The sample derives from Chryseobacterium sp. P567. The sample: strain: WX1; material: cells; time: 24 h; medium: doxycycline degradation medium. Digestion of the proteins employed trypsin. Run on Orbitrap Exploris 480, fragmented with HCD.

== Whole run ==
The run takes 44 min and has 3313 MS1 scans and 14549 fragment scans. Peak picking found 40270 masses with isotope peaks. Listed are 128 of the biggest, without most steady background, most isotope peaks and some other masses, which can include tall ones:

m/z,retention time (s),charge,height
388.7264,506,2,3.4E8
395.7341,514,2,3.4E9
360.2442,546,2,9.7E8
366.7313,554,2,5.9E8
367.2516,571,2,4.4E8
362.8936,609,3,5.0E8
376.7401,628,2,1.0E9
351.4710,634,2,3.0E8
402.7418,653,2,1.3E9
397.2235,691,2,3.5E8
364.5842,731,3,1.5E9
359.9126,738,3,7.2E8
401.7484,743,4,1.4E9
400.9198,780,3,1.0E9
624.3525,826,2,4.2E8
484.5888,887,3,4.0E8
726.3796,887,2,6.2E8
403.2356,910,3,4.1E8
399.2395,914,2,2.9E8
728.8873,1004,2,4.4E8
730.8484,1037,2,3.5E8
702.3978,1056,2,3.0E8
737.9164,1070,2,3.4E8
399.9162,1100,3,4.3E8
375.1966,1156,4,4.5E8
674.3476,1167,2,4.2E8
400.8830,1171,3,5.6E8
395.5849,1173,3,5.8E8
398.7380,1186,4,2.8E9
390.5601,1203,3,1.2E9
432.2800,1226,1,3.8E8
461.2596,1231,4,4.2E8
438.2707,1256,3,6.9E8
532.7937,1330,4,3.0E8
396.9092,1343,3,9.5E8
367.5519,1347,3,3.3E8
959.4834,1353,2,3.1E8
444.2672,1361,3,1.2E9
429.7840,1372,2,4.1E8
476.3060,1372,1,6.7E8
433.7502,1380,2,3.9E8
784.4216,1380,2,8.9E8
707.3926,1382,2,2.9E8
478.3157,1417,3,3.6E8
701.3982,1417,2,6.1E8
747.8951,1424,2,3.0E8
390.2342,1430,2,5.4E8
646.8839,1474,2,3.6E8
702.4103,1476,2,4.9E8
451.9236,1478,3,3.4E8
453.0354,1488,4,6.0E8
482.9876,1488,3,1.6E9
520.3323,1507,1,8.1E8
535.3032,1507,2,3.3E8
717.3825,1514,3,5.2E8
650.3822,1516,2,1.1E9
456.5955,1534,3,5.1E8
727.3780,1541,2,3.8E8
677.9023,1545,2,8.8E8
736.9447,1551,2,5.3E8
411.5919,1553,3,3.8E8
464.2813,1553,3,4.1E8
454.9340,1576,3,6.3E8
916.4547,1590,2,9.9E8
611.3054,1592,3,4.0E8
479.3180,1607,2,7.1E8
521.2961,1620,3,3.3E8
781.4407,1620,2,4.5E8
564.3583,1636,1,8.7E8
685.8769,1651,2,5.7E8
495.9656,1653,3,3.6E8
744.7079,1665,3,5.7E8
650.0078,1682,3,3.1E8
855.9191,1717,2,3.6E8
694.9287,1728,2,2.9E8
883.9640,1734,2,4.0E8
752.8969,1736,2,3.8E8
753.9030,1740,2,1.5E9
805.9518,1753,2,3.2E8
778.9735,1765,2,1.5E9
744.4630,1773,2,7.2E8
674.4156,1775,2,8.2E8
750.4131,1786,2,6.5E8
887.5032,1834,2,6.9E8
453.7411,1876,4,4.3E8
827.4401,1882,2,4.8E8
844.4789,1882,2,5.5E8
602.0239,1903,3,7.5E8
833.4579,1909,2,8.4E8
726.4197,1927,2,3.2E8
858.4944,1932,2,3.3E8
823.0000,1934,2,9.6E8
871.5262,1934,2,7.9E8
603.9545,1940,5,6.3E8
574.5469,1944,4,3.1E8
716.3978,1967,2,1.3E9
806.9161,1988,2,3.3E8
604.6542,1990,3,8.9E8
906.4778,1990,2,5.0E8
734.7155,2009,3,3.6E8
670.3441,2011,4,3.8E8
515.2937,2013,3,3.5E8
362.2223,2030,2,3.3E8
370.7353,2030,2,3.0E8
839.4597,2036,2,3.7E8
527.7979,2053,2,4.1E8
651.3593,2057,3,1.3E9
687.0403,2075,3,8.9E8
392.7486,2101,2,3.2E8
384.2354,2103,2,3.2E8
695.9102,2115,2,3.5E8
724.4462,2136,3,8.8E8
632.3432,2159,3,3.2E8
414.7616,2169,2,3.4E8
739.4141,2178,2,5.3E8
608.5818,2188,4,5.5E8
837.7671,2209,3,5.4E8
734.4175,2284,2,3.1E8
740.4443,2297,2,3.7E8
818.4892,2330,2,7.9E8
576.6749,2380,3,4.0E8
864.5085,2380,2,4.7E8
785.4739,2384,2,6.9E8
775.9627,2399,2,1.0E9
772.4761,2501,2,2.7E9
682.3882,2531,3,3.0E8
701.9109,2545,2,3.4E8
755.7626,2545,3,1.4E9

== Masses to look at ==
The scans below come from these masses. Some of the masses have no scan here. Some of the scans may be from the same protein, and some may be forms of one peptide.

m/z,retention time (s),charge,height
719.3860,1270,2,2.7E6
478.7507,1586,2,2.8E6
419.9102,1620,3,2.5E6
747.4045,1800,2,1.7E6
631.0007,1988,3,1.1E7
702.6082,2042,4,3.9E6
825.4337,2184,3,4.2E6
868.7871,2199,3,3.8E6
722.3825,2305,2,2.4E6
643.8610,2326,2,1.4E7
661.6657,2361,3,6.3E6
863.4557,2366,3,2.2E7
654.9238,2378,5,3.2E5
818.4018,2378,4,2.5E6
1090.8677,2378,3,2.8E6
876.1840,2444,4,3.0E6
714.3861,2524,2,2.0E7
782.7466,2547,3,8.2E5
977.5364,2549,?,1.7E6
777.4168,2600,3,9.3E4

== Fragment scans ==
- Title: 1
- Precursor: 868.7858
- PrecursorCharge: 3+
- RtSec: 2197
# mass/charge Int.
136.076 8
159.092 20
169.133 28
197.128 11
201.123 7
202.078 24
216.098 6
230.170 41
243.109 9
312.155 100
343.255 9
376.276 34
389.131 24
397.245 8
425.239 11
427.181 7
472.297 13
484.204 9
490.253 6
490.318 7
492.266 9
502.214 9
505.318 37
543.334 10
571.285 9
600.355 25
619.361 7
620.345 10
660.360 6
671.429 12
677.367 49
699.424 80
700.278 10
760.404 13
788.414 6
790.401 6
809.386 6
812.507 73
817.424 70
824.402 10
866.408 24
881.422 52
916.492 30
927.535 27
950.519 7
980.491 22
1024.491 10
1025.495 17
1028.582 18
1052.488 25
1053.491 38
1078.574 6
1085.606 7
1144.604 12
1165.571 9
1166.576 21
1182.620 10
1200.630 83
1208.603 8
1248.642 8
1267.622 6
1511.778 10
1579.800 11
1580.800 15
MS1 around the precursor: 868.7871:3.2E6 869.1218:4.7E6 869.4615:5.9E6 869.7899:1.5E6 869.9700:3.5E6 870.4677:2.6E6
Hits: {"(+229.16)-IEAGVIN(+0.98)TGDPVDIVGM(+15.99)GDEK(+229.16)": "99%"}
Source protein: Elongation factor Tu (tuf, A0A0N0ZV85, Chryseobacterium indologenes)
Ions assigned:
y1 376.28
y2 505.32
y3 620.35
y4 677.37
y5 824.40
y6 881.42
y7 980.49
y9 1208.60
b1 343.26
b2 472.30
b3 543.33
b4 600.36
b5 699.42
b6 812.51
b7 927.54
b8 1028.58
b9 1085.61
b10 1200.63
b13 1511.78
y5-CH4SO 760.40
y6-CH4SO 817.42
y7-CH4SO 916.49
y9-CH4SO 1144.60
b10-H2O 1182.62
a5 671.43
internal-PV-CO 169.13
internal-PV 197.13
internal-DPV 312.16
internal-N(+0.98)TGD 389.13
internal-PVDI 425.24
internal-DPVD 427.18
whole tag 230.17

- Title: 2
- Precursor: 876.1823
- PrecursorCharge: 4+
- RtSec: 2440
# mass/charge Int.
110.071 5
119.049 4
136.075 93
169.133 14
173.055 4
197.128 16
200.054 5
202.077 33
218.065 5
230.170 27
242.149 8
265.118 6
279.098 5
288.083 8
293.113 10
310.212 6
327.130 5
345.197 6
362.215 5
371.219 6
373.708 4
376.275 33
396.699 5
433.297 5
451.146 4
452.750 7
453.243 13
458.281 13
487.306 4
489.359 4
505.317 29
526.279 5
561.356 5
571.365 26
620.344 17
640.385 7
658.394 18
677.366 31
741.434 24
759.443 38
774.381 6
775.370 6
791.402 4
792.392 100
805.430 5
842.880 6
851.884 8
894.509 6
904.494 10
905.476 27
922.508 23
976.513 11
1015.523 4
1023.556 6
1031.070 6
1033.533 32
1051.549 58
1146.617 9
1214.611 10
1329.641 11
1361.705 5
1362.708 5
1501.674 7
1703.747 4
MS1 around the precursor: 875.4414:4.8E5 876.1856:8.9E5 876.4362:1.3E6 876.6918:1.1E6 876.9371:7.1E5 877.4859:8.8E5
Hits: {"(+229.16)-DLLSTYEYDGDN(+0.98)SPVIQGSALGALN(+0.98)GDEK(+229.16)": "65%", "(+229.16)-DLLSTYEYDGDNSPVIQ(+0.98)GSALGALN(+0.98)GDEK(+229.16)": "20%", "(+229.16)-DLLSTYEYDGDNSPVIQGSALGALN(+0.98)GDEK(+229.16) selected as M+1": "5%"}
Source protein: Elongation factor Tu (tuf, A0A0N0ZV85, Chryseobacterium indologenes)
Ions assigned (first sequence):
y1 376.28
y2 505.32
y3 620.34
y4 677.37
y5 792.39
y5 2+ 396.70
y6 905.48
y6 2+ 453.24
y7 976.51
y8 1033.53
y9 1146.62
y12 1361.71
b1 345.20
b2 458.28
b3 571.37
b4 658.39
b5 759.44
b6 922.51
b7 1051.55
b8 1214.61
b9 1329.64
b11 1501.67
b13 1703.75
y2-H2O 487.31
y5-H2O 774.38
y5-NH3 775.37
y8-H2O 1015.52
b4-H2O 640.39
b5-H2O 741.43
b6-H2O 904.49
a6 894.51
a7 1023.56
internal-PV-CO 169.13
internal-DG 173.06
internal-PV 197.13
internal-IQ 242.15
internal-TY 265.12
internal-YD 279.10
internal-DGD 288.08
internal-YE 293.11
internal-PVI 310.21
internal-YDGD 451.15
imm. Y 136.08
whole tag 230.17
y12 isotope 1362.71

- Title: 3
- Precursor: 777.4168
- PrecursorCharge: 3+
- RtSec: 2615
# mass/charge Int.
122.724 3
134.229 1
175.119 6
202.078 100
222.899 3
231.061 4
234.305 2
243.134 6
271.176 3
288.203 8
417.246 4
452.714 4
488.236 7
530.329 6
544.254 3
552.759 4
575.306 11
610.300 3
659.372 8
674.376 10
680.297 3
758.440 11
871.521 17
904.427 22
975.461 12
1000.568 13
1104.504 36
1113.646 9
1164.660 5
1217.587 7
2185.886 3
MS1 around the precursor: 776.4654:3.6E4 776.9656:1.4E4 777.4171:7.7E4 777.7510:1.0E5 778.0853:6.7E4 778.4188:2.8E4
Hits: {"(+229.16)-VDMVDDAELLELVELELR": "99%"}
Source protein: Elongation factor Tu (tuf, A0A0N0ZV85, Chryseobacterium indologenes)
Ions assigned:
y1 175.12
y2 288.20
y3 417.25
y4 530.33
y5 659.37
y6 758.44
y7 871.52
y8 1000.57
y9 1113.65
b3 575.31
b4 674.38
b6 904.43
b7 975.46
b8 1104.50
b9 1217.59
y2-NH3 271.18
internal-DD 231.06
internal-EL 243.13

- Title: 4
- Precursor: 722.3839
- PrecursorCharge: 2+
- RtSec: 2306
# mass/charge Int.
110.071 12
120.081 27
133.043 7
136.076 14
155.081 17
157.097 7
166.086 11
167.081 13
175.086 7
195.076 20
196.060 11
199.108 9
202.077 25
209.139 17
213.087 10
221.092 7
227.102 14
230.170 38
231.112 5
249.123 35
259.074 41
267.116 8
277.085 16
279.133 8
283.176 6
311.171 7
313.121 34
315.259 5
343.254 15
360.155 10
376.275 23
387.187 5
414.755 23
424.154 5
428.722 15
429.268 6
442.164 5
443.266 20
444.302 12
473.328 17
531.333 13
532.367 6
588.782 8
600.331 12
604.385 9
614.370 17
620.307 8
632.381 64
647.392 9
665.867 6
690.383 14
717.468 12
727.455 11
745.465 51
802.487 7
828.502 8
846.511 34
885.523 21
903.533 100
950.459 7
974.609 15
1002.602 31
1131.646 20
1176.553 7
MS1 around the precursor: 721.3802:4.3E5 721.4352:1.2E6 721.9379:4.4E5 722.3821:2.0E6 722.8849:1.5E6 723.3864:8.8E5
Hits: {"(+229.16)-LTSTITGVEM(+15.99)F": "99%"}
Source protein: Elongation factor Tu (tuf, A0A0N0ZV85, Chryseobacterium indologenes)
Ions assigned:
y1 166.09
y2 313.12
y3 442.16
b1 343.25
b2 444.30
b3 531.33
b4 632.38
b5 745.47
b6 846.51
b7 903.53
b8 1002.60
b9 1131.65
y2-CH4SO 249.12
y3-H2O 424.15
b4-H2O 614.37
b5-H2O 727.46
b6-H2O 828.50
b7-H2O 885.52
a1 315.26
a4 604.39
a5 717.47
a8 974.61
p-CH4SO 2+ 690.38
internal-GV 157.10
internal-EM(+15.99)-H2O 259.07
internal-EM(+15.99) 277.09
internal-TGVE 387.19
imm. F 120.08
whole tag 230.17

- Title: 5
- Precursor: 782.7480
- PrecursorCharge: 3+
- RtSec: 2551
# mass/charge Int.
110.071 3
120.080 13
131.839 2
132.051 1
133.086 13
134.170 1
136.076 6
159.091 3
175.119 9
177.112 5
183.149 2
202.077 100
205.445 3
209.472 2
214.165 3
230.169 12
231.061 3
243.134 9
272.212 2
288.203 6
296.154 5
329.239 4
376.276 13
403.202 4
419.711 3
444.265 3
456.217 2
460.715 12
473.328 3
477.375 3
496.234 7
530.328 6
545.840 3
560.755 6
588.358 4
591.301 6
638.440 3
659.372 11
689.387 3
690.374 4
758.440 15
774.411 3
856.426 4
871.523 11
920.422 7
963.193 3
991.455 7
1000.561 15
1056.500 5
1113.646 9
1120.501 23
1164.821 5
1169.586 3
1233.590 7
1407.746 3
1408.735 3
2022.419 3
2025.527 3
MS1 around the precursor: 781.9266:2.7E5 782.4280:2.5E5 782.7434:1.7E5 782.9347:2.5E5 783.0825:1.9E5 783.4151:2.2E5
Against scan 3, the neutral mass is about 15.99 Da heavier. The peaks in common include scan 3's y1, y2, y4, y5, y6, y7, y8 and y9. Shifted by that mass: that scan's b3 to 591.30, b4 to 690.37, b6 to 920.42, b7 to 991.46, b8 to 1120.50.
Hits: {"(+229.16)-VDM(+15.99)VDDAELLELVELELR": "99%"}
Source protein: Elongation factor Tu (tuf, A0A0N0ZV85, Chryseobacterium indologenes)
Ions assigned:
y1 175.12
y2 288.20
y4 530.33
y5 659.37
y6 758.44
y7 871.52
y8 1000.56
y9 1113.65
b1 329.24
b2 444.27
b3 591.30
b4 690.37
b6 920.42
b7 991.46
b8 1120.50
b9 1233.59
b6-CH4SO 856.43
b8-CH4SO 1056.50
b9-CH4SO 1169.59
whole tag 230.17

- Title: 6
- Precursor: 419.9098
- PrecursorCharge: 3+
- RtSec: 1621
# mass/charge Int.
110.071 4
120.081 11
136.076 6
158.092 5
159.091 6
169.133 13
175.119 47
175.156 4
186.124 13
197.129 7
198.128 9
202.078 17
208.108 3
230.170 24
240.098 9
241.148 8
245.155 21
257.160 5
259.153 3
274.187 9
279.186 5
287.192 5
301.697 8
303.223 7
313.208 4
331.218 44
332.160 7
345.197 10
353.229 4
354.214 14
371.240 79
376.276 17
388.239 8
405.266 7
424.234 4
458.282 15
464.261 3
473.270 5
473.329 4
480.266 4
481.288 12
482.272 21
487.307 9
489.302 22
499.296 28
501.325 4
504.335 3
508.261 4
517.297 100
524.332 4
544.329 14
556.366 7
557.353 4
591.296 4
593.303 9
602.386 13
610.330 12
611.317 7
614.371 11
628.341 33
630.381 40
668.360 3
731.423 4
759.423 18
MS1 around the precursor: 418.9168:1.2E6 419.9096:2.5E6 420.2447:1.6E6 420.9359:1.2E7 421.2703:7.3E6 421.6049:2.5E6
Hits: {"(+229.16)-TWIEQPVR": "99%"}
Source protein: Elongation factor Tu (tuf, A0A0N0ZV85, Chryseobacterium indologenes)
Ions assigned:
y1 175.12
y2 274.19
y3 371.24
y3 2+ 186.12
y4 499.30
y5 628.34
b1 331.22
b2 517.30
b3 630.38
b4 759.42
y1-NH3 158.09
y2-NH3 257.16
y3-H2O 353.23
y3-NH3 354.21
y4-H2O 481.29
y4-NH3 482.27
y5-H2O 610.33
y5-NH3 611.32
a1 303.22
a2 489.30
a3 602.39
internal-PV-CO 169.13
internal-PV 197.13
imm. W 159.09
whole tag 230.17

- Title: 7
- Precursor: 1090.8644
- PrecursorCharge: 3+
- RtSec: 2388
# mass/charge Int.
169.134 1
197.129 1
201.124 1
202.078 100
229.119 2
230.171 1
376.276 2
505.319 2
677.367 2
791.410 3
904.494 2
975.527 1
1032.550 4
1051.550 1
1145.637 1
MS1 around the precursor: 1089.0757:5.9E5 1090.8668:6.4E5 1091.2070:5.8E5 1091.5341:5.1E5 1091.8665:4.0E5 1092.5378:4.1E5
Hits: {"DLLSTYEYDGDNSPVIQGSALGALNGDEK(+229.16)": "90%"}
Source protein: Elongation factor Tu (tuf, A0A0N0ZV85, Chryseobacterium indologenes)
Ions assigned:
y1 376.28
y2 505.32
y4 677.37
y5 791.41
y6 904.49
y7 975.53
y8 1032.55
y9 1145.64
b2 229.12
a2 201.12
whole tag 230.17

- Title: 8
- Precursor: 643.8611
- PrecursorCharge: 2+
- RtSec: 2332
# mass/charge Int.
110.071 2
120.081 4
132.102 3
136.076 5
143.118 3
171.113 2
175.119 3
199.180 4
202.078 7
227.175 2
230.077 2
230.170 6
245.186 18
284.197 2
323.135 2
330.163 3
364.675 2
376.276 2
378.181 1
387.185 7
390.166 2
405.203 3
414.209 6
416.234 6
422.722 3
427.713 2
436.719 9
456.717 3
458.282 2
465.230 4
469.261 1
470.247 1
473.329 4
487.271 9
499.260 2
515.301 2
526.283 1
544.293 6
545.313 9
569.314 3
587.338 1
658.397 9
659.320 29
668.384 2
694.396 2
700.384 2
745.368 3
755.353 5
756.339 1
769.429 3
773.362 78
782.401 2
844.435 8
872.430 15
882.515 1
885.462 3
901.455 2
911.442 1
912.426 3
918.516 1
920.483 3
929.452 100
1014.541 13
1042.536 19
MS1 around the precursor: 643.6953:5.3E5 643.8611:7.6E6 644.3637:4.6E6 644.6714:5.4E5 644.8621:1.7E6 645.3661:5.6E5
Hits: {"(+229.16)-GEAGDNVGLLL": "99%"}
Source protein: Elongation factor Tu (tuf, A0A0N0ZV85, Chryseobacterium indologenes)
Ions assigned:
y1 132.10
y2 245.19
b2 416.23
b3 487.27
b4 544.29
b5 659.32
b6 773.36
b7 872.43
b8 929.45
b9 1042.54
y2-H2O 227.18
b3-H2O 469.26
b4-H2O 526.28
b6-H2O 755.35
b6-NH3 756.34
b8-H2O 911.44
b8-NH3 912.43
a6 745.37
a7 844.44
a8 901.46
a9 1014.54
internal-GL-CO 143.12
internal-GL 171.11
internal-DN 230.08
internal-GLL 284.20
whole tag 230.17

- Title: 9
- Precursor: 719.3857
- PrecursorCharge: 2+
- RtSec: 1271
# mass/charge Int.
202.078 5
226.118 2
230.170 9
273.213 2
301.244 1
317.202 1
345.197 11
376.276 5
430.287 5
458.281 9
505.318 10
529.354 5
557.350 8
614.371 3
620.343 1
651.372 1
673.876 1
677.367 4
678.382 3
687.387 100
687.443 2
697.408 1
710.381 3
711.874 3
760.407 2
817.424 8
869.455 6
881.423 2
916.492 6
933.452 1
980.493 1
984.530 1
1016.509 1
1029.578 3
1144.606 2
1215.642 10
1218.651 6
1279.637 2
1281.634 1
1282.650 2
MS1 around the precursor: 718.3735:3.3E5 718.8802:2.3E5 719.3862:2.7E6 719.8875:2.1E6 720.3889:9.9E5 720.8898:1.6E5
Against scan 1, this peptide measures about 1166.58 Da lighter. The peaks in common include that scan's y1, y2, y3, y4, y6 and y7. Shifted by that mass: scan 1's b13 to 345.20 (b1 here).
Hits: {"(+229.16)-DIVGM(+15.99)GDEK(+229.16)": "99%"}
Source protein: Elongation factor Tu (tuf, A0A0N0ZV85, Chryseobacterium indologenes)
Ions assigned:
y1 376.28
y2 505.32
y3 620.34
y4 677.37
y6 881.42
y7 980.49
b1 345.20
b2 458.28
b3 557.35
b4 614.37
b7 933.45
y5-CH4SO 760.41
y6-CH4SO 817.42
y7-CH4SO 916.49
y8-CH4SO 1029.58
b5-CH4SO 697.41
b7-CH4SO 869.46
a1 317.20
a2 430.29
a3 529.35
p-CH4SO 2+ 687.39
p-H2O 2+ 710.38
whole tag 230.17

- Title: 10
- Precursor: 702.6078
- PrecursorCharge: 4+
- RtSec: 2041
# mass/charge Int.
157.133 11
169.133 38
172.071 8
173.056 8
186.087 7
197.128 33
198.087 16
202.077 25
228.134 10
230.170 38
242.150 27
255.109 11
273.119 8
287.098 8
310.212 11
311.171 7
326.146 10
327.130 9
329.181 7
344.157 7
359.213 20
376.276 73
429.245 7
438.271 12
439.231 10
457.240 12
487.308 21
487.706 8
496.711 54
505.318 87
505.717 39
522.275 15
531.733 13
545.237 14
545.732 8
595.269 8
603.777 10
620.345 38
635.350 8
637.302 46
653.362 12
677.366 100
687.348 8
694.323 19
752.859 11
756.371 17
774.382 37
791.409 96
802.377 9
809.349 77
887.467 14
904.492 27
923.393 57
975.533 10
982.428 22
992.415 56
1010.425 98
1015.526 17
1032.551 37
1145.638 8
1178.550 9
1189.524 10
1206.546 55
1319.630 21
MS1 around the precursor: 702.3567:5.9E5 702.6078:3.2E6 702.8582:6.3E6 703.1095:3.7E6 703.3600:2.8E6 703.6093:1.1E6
Compared with scan 7, the neutral mass is about 463.17 Da lighter. Recurring here: scan 7's y1, y2, y4, y5, y6, y7, y8 and y9.
Hits: {"(+229.16)-EYDGDNSPVIQGSALGALNGDEK(+229.16)": "99%"}
Source protein: Elongation factor Tu (tuf, A0A0N0ZV85, Chryseobacterium indologenes)
Ions assigned:
y1 376.28
y2 505.32
y3 620.35
y4 677.37
y5 791.41
y6 904.49
y7 975.53
y8 1032.55
y9 1145.64
b1 359.21
b2 522.28
b3 637.30
b4 694.32
b5 809.35
b6 923.39
b7 1010.43
b9 1206.55
b10 1319.63
y2-H2O 487.31
y5-NH3 774.38
y6-NH3 887.47
y8-NH3 1015.53
b7-H2O 992.42
b9-NH3 1189.52
a7 982.43
a9 1178.55
internal-PV-CO 169.13
internal-NG 172.07
internal-DG 173.06
internal-QG 186.09
internal-PV 197.13
internal-LN 228.13
internal-IQ 242.15
internal-QGS-H2O 255.11
internal-QGS 273.12
internal-GDN 287.10
internal-PVI 310.21
internal-GSAL 329.18
internal-QGSA 344.16
internal-PVIQ 438.27
whole tag 230.17

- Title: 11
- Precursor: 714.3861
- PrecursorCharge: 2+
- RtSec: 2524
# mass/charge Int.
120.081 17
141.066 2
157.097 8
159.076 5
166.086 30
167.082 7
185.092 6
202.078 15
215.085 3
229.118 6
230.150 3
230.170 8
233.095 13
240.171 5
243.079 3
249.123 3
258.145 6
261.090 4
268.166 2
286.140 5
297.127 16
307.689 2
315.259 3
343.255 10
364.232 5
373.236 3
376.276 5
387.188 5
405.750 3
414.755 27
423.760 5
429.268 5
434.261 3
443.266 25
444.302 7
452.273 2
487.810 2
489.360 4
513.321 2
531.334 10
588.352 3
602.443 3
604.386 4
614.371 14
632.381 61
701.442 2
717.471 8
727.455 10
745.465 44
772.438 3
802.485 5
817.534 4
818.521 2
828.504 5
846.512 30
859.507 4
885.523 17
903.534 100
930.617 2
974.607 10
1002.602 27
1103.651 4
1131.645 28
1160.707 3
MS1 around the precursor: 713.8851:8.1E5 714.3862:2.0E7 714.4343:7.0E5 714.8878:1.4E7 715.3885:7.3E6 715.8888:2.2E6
Compared with scan 4, the neutral mass is about 16.00 Da lighter. The peaks in common include that scan's b3, b4, b5, b6, b7, b8, b9 and y1. Moved by the same mass: that scan's y2 to 297.13.
Hits: {"(+229.16)-LTSTITGVEMF": "99%"}
Source protein: Elongation factor Tu (tuf, A0A0N0ZV85, Chryseobacterium indologenes)
Ions assigned:
y1 166.09
y2 297.13
b1 343.26
b2 444.30
b3 531.33
b4 632.38
b5 745.47
b6 846.51
b7 903.53
b8 1002.60
b9 1131.65
b3-H2O 513.32
b4-H2O 614.37
b5-H2O 727.46
b6-H2O 828.50
b7-H2O 885.52
a1 315.26
a4 604.39
a5 717.47
a6 818.52
a8 974.61
a9 1103.65
internal-TG-H2O 141.07
internal-GV 157.10
internal-TG 159.08
internal-VE 229.12
internal-EM-CO 233.10
internal-EM-H2O 243.08
internal-TGV 258.15
internal-EM 261.09
internal-GVE 286.14
internal-TGVE 387.19
imm. F 120.08
whole tag 230.17

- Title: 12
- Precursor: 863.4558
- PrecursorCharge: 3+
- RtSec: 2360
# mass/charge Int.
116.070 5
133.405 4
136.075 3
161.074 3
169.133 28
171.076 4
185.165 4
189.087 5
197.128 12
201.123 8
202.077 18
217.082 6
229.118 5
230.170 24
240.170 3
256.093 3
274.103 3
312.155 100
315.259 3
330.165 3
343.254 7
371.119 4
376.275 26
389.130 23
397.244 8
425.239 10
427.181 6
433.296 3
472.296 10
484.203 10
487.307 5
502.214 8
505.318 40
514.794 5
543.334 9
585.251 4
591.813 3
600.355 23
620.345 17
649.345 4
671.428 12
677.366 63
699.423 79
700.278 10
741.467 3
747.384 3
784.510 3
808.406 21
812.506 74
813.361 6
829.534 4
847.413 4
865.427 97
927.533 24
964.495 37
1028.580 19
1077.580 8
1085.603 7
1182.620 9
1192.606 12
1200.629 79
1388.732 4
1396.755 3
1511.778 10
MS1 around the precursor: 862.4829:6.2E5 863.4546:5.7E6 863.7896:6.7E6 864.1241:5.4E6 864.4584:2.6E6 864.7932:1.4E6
Relative to scan 1, the neutral mass is about 15.99 Da lighter. The peaks in common include that scan's b8, b9, b10, b13, y1, y2, y3 and y4. Shifted by that mass: scan 1's y5 to 808.41, y6 to 865.43, y7 to 964.50, y9 to 1192.61.
Hits: {"(+229.16)-IEAGVIN(+0.98)TGDPVDIVGMGDEK(+229.16)": "99%"}
Source protein: Elongation factor Tu (tuf, A0A0N0ZV85, Chryseobacterium indologenes)
Ions assigned:
y1 376.28
y2 505.32
y3 620.35
y4 677.37
y5 808.41
y6 865.43
y7 964.50
y8 1077.58
y9 1192.61
y11 1388.73
b1 343.25
b2 472.30
b3 543.33
b4 600.36
b5 699.42
b6 812.51
b7 927.53
b8 1028.58
b9 1085.60
b10 1200.63
b12 1396.76
b13 1511.78
y2-H2O 487.31
y6-H2O 847.41
b10-H2O 1182.62
a1 315.26
a5 671.43
a6 784.51
internal-PV-CO 169.13
internal-N(+0.98)T-CO 189.09
internal-PV 197.13
internal-IN(+0.98)-CO 201.12
internal-N(+0.98)T 217.08
internal-IN(+0.98) 229.12
internal-N(+0.98)TG-H2O 256.09
internal-N(+0.98)TG 274.10
internal-DPV 312.16
internal-IN(+0.98)T 330.17
internal-N(+0.98)TGD 389.13
internal-PVDI 425.24
internal-DPVD 427.18
whole tag 230.17

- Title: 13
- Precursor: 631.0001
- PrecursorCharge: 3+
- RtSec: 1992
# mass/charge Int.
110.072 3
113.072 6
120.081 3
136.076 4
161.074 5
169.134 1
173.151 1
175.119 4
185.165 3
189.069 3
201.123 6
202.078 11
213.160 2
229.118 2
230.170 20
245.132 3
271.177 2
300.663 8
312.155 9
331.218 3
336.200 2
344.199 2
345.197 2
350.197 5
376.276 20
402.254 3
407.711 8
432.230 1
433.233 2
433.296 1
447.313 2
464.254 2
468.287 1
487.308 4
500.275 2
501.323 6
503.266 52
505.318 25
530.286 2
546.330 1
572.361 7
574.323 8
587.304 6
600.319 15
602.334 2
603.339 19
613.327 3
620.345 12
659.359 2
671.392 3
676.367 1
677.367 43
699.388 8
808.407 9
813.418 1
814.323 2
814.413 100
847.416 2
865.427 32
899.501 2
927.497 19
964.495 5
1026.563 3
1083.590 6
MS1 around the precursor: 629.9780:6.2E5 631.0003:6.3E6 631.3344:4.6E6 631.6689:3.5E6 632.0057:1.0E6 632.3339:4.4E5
Compared with scan 9, this peptide measures about 453.22 Da heavier. Shared peaks include that scan's y1, y2, y3 and y4.
Hits: {"(+229.16)-TGDPVDIVGMGDEK(+229.16)": "99%"}
Source protein: Elongation factor Tu (tuf, A0A0N0ZV85, Chryseobacterium indologenes)
Ions assigned:
y1 376.28
y2 505.32
y3 620.35
y4 677.37
y5 808.41
y6 865.43
y7 964.50
b1 331.22
b3 503.27
b4 600.32
b5 699.39
b6 814.41
b7 927.50
b8 1026.56
b9 1083.59
y2-H2O 487.31
y3-H2O 602.33
y4-H2O 659.36
y6-H2O 847.42
y8-H2O 2+ 530.29
a5 671.39
a7 899.50
internal-GM-CO 161.07
internal-IV-CO 185.17
internal-GM 189.07
internal-DI-CO 201.12
internal-IV 213.16
internal-DI 229.12
internal-DPV 312.16
whole tag 230.17

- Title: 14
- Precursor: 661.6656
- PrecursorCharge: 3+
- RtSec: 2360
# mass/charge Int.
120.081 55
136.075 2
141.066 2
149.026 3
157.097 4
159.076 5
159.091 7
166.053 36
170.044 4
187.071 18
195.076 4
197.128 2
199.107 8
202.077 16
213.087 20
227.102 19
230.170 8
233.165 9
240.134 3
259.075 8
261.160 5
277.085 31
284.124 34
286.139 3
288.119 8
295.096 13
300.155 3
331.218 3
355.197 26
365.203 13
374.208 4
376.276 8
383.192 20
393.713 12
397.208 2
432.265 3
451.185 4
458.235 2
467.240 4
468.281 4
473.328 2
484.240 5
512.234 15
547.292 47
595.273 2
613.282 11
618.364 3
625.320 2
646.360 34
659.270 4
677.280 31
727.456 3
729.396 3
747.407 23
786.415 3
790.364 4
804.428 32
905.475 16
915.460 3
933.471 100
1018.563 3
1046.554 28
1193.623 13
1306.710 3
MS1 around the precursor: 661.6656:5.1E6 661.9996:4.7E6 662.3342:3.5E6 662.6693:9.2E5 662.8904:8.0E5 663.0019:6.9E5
Hits: {"(+229.16)-TTDVTGEIFLPEGVEM(+15.99)": "99%"}
Source protein: Elongation factor Tu (tuf, A0A0N0ZV85, Chryseobacterium indologenes)
Ions assigned:
y1 166.05
y2 295.10
y4 451.19
y6 677.28
y7 790.36
b1 331.22
b2 432.27
b3 547.29
b4 646.36
b5 747.41
b6 804.43
b7 933.47
b8 1046.55
b9 1193.62
b10 1306.71
y2-H2O 277.09
y6-CH4SO 613.28
y6-H2O 659.27
b5-H2O 729.40
b6-H2O 786.42
b7-H2O 915.46
a4 618.36
a7 905.48
a8 1018.56
internal-TG-H2O 141.07
internal-GV 157.10
internal-TG 159.08
internal-GE 187.07
internal-PE-CO 199.11
internal-PE 227.10
internal-IF-CO 233.17
internal-IF 261.16
internal-PEG 284.12
internal-EGV 286.14
internal-TGE 288.12
internal-GEI 300.16
internal-PEGV 383.19
internal-LPEG 397.21
internal-PEGVE 512.23
imm. F 120.08
whole tag 230.17

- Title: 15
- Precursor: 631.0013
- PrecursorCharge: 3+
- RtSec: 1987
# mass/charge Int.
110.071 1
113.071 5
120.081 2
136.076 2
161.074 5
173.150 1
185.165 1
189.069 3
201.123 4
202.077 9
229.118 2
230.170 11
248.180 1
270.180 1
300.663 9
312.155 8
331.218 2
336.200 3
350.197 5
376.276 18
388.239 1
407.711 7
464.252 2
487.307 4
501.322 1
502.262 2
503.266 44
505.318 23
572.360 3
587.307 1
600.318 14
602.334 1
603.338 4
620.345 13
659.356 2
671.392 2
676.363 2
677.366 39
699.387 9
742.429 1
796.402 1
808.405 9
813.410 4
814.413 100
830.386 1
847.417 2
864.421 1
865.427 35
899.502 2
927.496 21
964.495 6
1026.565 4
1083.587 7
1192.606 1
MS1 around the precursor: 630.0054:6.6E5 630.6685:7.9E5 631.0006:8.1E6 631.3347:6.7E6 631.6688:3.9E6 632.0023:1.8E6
Same precursor as scan 13 and at about the same time. The peaks in common include that scan's b9, y1, y2, y3, y4, y5, y6 and y7.
Hits: {"(+229.16)-TGDPVDIVGMGDEK(+229.16)": "99%"}
Source protein: Elongation factor Tu (tuf, A0A0N0ZV85, Chryseobacterium indologenes)
Ions assigned:
y1 376.28
y2 505.32
y3 620.35
y4 677.37
y5 808.41
y6 865.43
y7 964.50
y9 1192.61
b1 331.22
b2 388.24
b3 503.27
b4 600.32
b5 699.39
b6 814.41
b7 927.50
b8 1026.57
b9 1083.59
y2-H2O 487.31
y3-H2O 602.33
y4-H2O 659.36
y6-H2O 847.42
b6-H2O 796.40
a5 671.39
a7 899.50
internal-GM-CO 161.07
internal-GM 189.07
internal-DI-CO 201.12
internal-DI 229.12
internal-IVG 270.18
internal-DPV 312.16
whole tag 230.17

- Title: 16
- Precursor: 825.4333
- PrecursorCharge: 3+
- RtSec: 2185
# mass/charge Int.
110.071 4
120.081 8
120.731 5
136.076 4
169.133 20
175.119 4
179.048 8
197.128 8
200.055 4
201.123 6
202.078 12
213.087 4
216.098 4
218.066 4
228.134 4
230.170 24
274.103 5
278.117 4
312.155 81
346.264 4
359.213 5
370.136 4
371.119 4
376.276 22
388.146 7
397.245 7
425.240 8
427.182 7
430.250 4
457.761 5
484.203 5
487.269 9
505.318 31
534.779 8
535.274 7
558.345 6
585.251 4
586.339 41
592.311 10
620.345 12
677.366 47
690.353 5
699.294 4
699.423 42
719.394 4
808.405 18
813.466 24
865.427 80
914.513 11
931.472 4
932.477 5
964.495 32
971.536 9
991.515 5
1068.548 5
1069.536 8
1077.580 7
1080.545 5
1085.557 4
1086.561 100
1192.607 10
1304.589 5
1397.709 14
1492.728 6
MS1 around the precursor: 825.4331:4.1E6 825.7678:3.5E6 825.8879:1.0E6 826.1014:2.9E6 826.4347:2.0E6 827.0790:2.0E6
Against scan 15, the neutral mass is about 583.30 Da heavier. Shared peaks include scan 15's y1, y2, y3, y4, y5, y6, y7 and y9. Shifted by that mass: scan 15's b1 to 914.51 (b7 here), b2 to 971.54 (b8 here), b3 to 1086.56 (b9 here), b6 to 1397.71 (b12 here).
Hits: {"(+229.16)-EAGVINTGDPVDIVGMGDEK(+229.16)": "99%"}
Source protein: Elongation factor Tu (tuf, A0A0N0ZV85, Chryseobacterium indologenes)
Ions assigned:
y1 376.28
y2 505.32
y3 620.35
y4 677.37
y5 808.41
y6 865.43
y7 964.50
y8 1077.58
y9 1192.61
b1 359.21
b2 430.25
b3 487.27
b4 586.34
b5 699.42
b6 813.47
b7 914.51
b8 971.54
b9 1086.56
b12 1397.71
b9-H2O 1068.55
b9-NH3 1069.54
a4 558.35
internal-PV-CO 169.13
internal-PV 197.13
internal-DP 213.09
internal-NT 216.10
internal-IN 228.13
internal-TGD 274.10
internal-DPV 312.16
internal-NTGD 388.15
internal-PVDI 425.24
internal-DPVD 427.18
whole tag 230.17

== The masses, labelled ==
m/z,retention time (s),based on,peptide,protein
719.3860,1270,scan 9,(+229.16)-DIVGM(+15.99)GDEK(+229.16),tuf
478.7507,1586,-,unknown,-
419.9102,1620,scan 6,(+229.16)-TWIEQPVR,tuf
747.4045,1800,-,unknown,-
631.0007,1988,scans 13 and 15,(+229.16)-TGDPVDIVGMGDEK(+229.16),tuf
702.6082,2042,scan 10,(+229.16)-EYDGDNSPVIQGSALGALNGDEK(+229.16),tuf
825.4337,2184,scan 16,(+229.16)-EAGVINTGDPVDIVGMGDEK(+229.16),tuf
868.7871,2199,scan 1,(+229.16)-IEAGVIN(+0.98)TGDPVDIVGM(+15.99)GDEK(+229.16),tuf
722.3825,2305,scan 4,(+229.16)-LTSTITGVEM(+15.99)F,tuf
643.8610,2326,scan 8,(+229.16)-GEAGDNVGLLL,tuf
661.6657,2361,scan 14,(+229.16)-TTDVTGEIFLPEGVEM(+15.99),tuf
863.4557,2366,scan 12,(+229.16)-IEAGVIN(+0.98)TGDPVDIVGMGDEK(+229.16),tuf
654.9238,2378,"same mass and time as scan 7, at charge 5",DLLSTYEYDGDNSPVIQGSALGALNGDEK(+229.16),tuf
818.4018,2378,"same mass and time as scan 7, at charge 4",DLLSTYEYDGDNSPVIQGSALGALNGDEK(+229.16),tuf
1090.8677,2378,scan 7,DLLSTYEYDGDNSPVIQGSALGALNGDEK(+229.16),tuf
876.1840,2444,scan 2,(+229.16)-DLLSTYEYDGDN(+0.98)SPVIQGSALGALN(+0.98)GDEK(+229.16) (modification uncertain),tuf
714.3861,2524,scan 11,(+229.16)-LTSTITGVEMF,tuf
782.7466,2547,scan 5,(+229.16)-VDM(+15.99)VDDAELLELVELELR,tuf
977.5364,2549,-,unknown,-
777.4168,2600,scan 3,(+229.16)-VDMVDDAELLELVELELR,tuf

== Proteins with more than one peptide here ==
- Scans 1, 2, 3, 4, 5, 6, 7, 8, 9, 10, 11, 12, 13, 14, 15 and 16: 11 peptides of Elongation factor Tu (tuf, A0A0N0ZV85, Chryseobacterium indologenes). These scans cover residues 138-184, 198-205, 232-263, 270-280 and 336-351 of its 395 residues.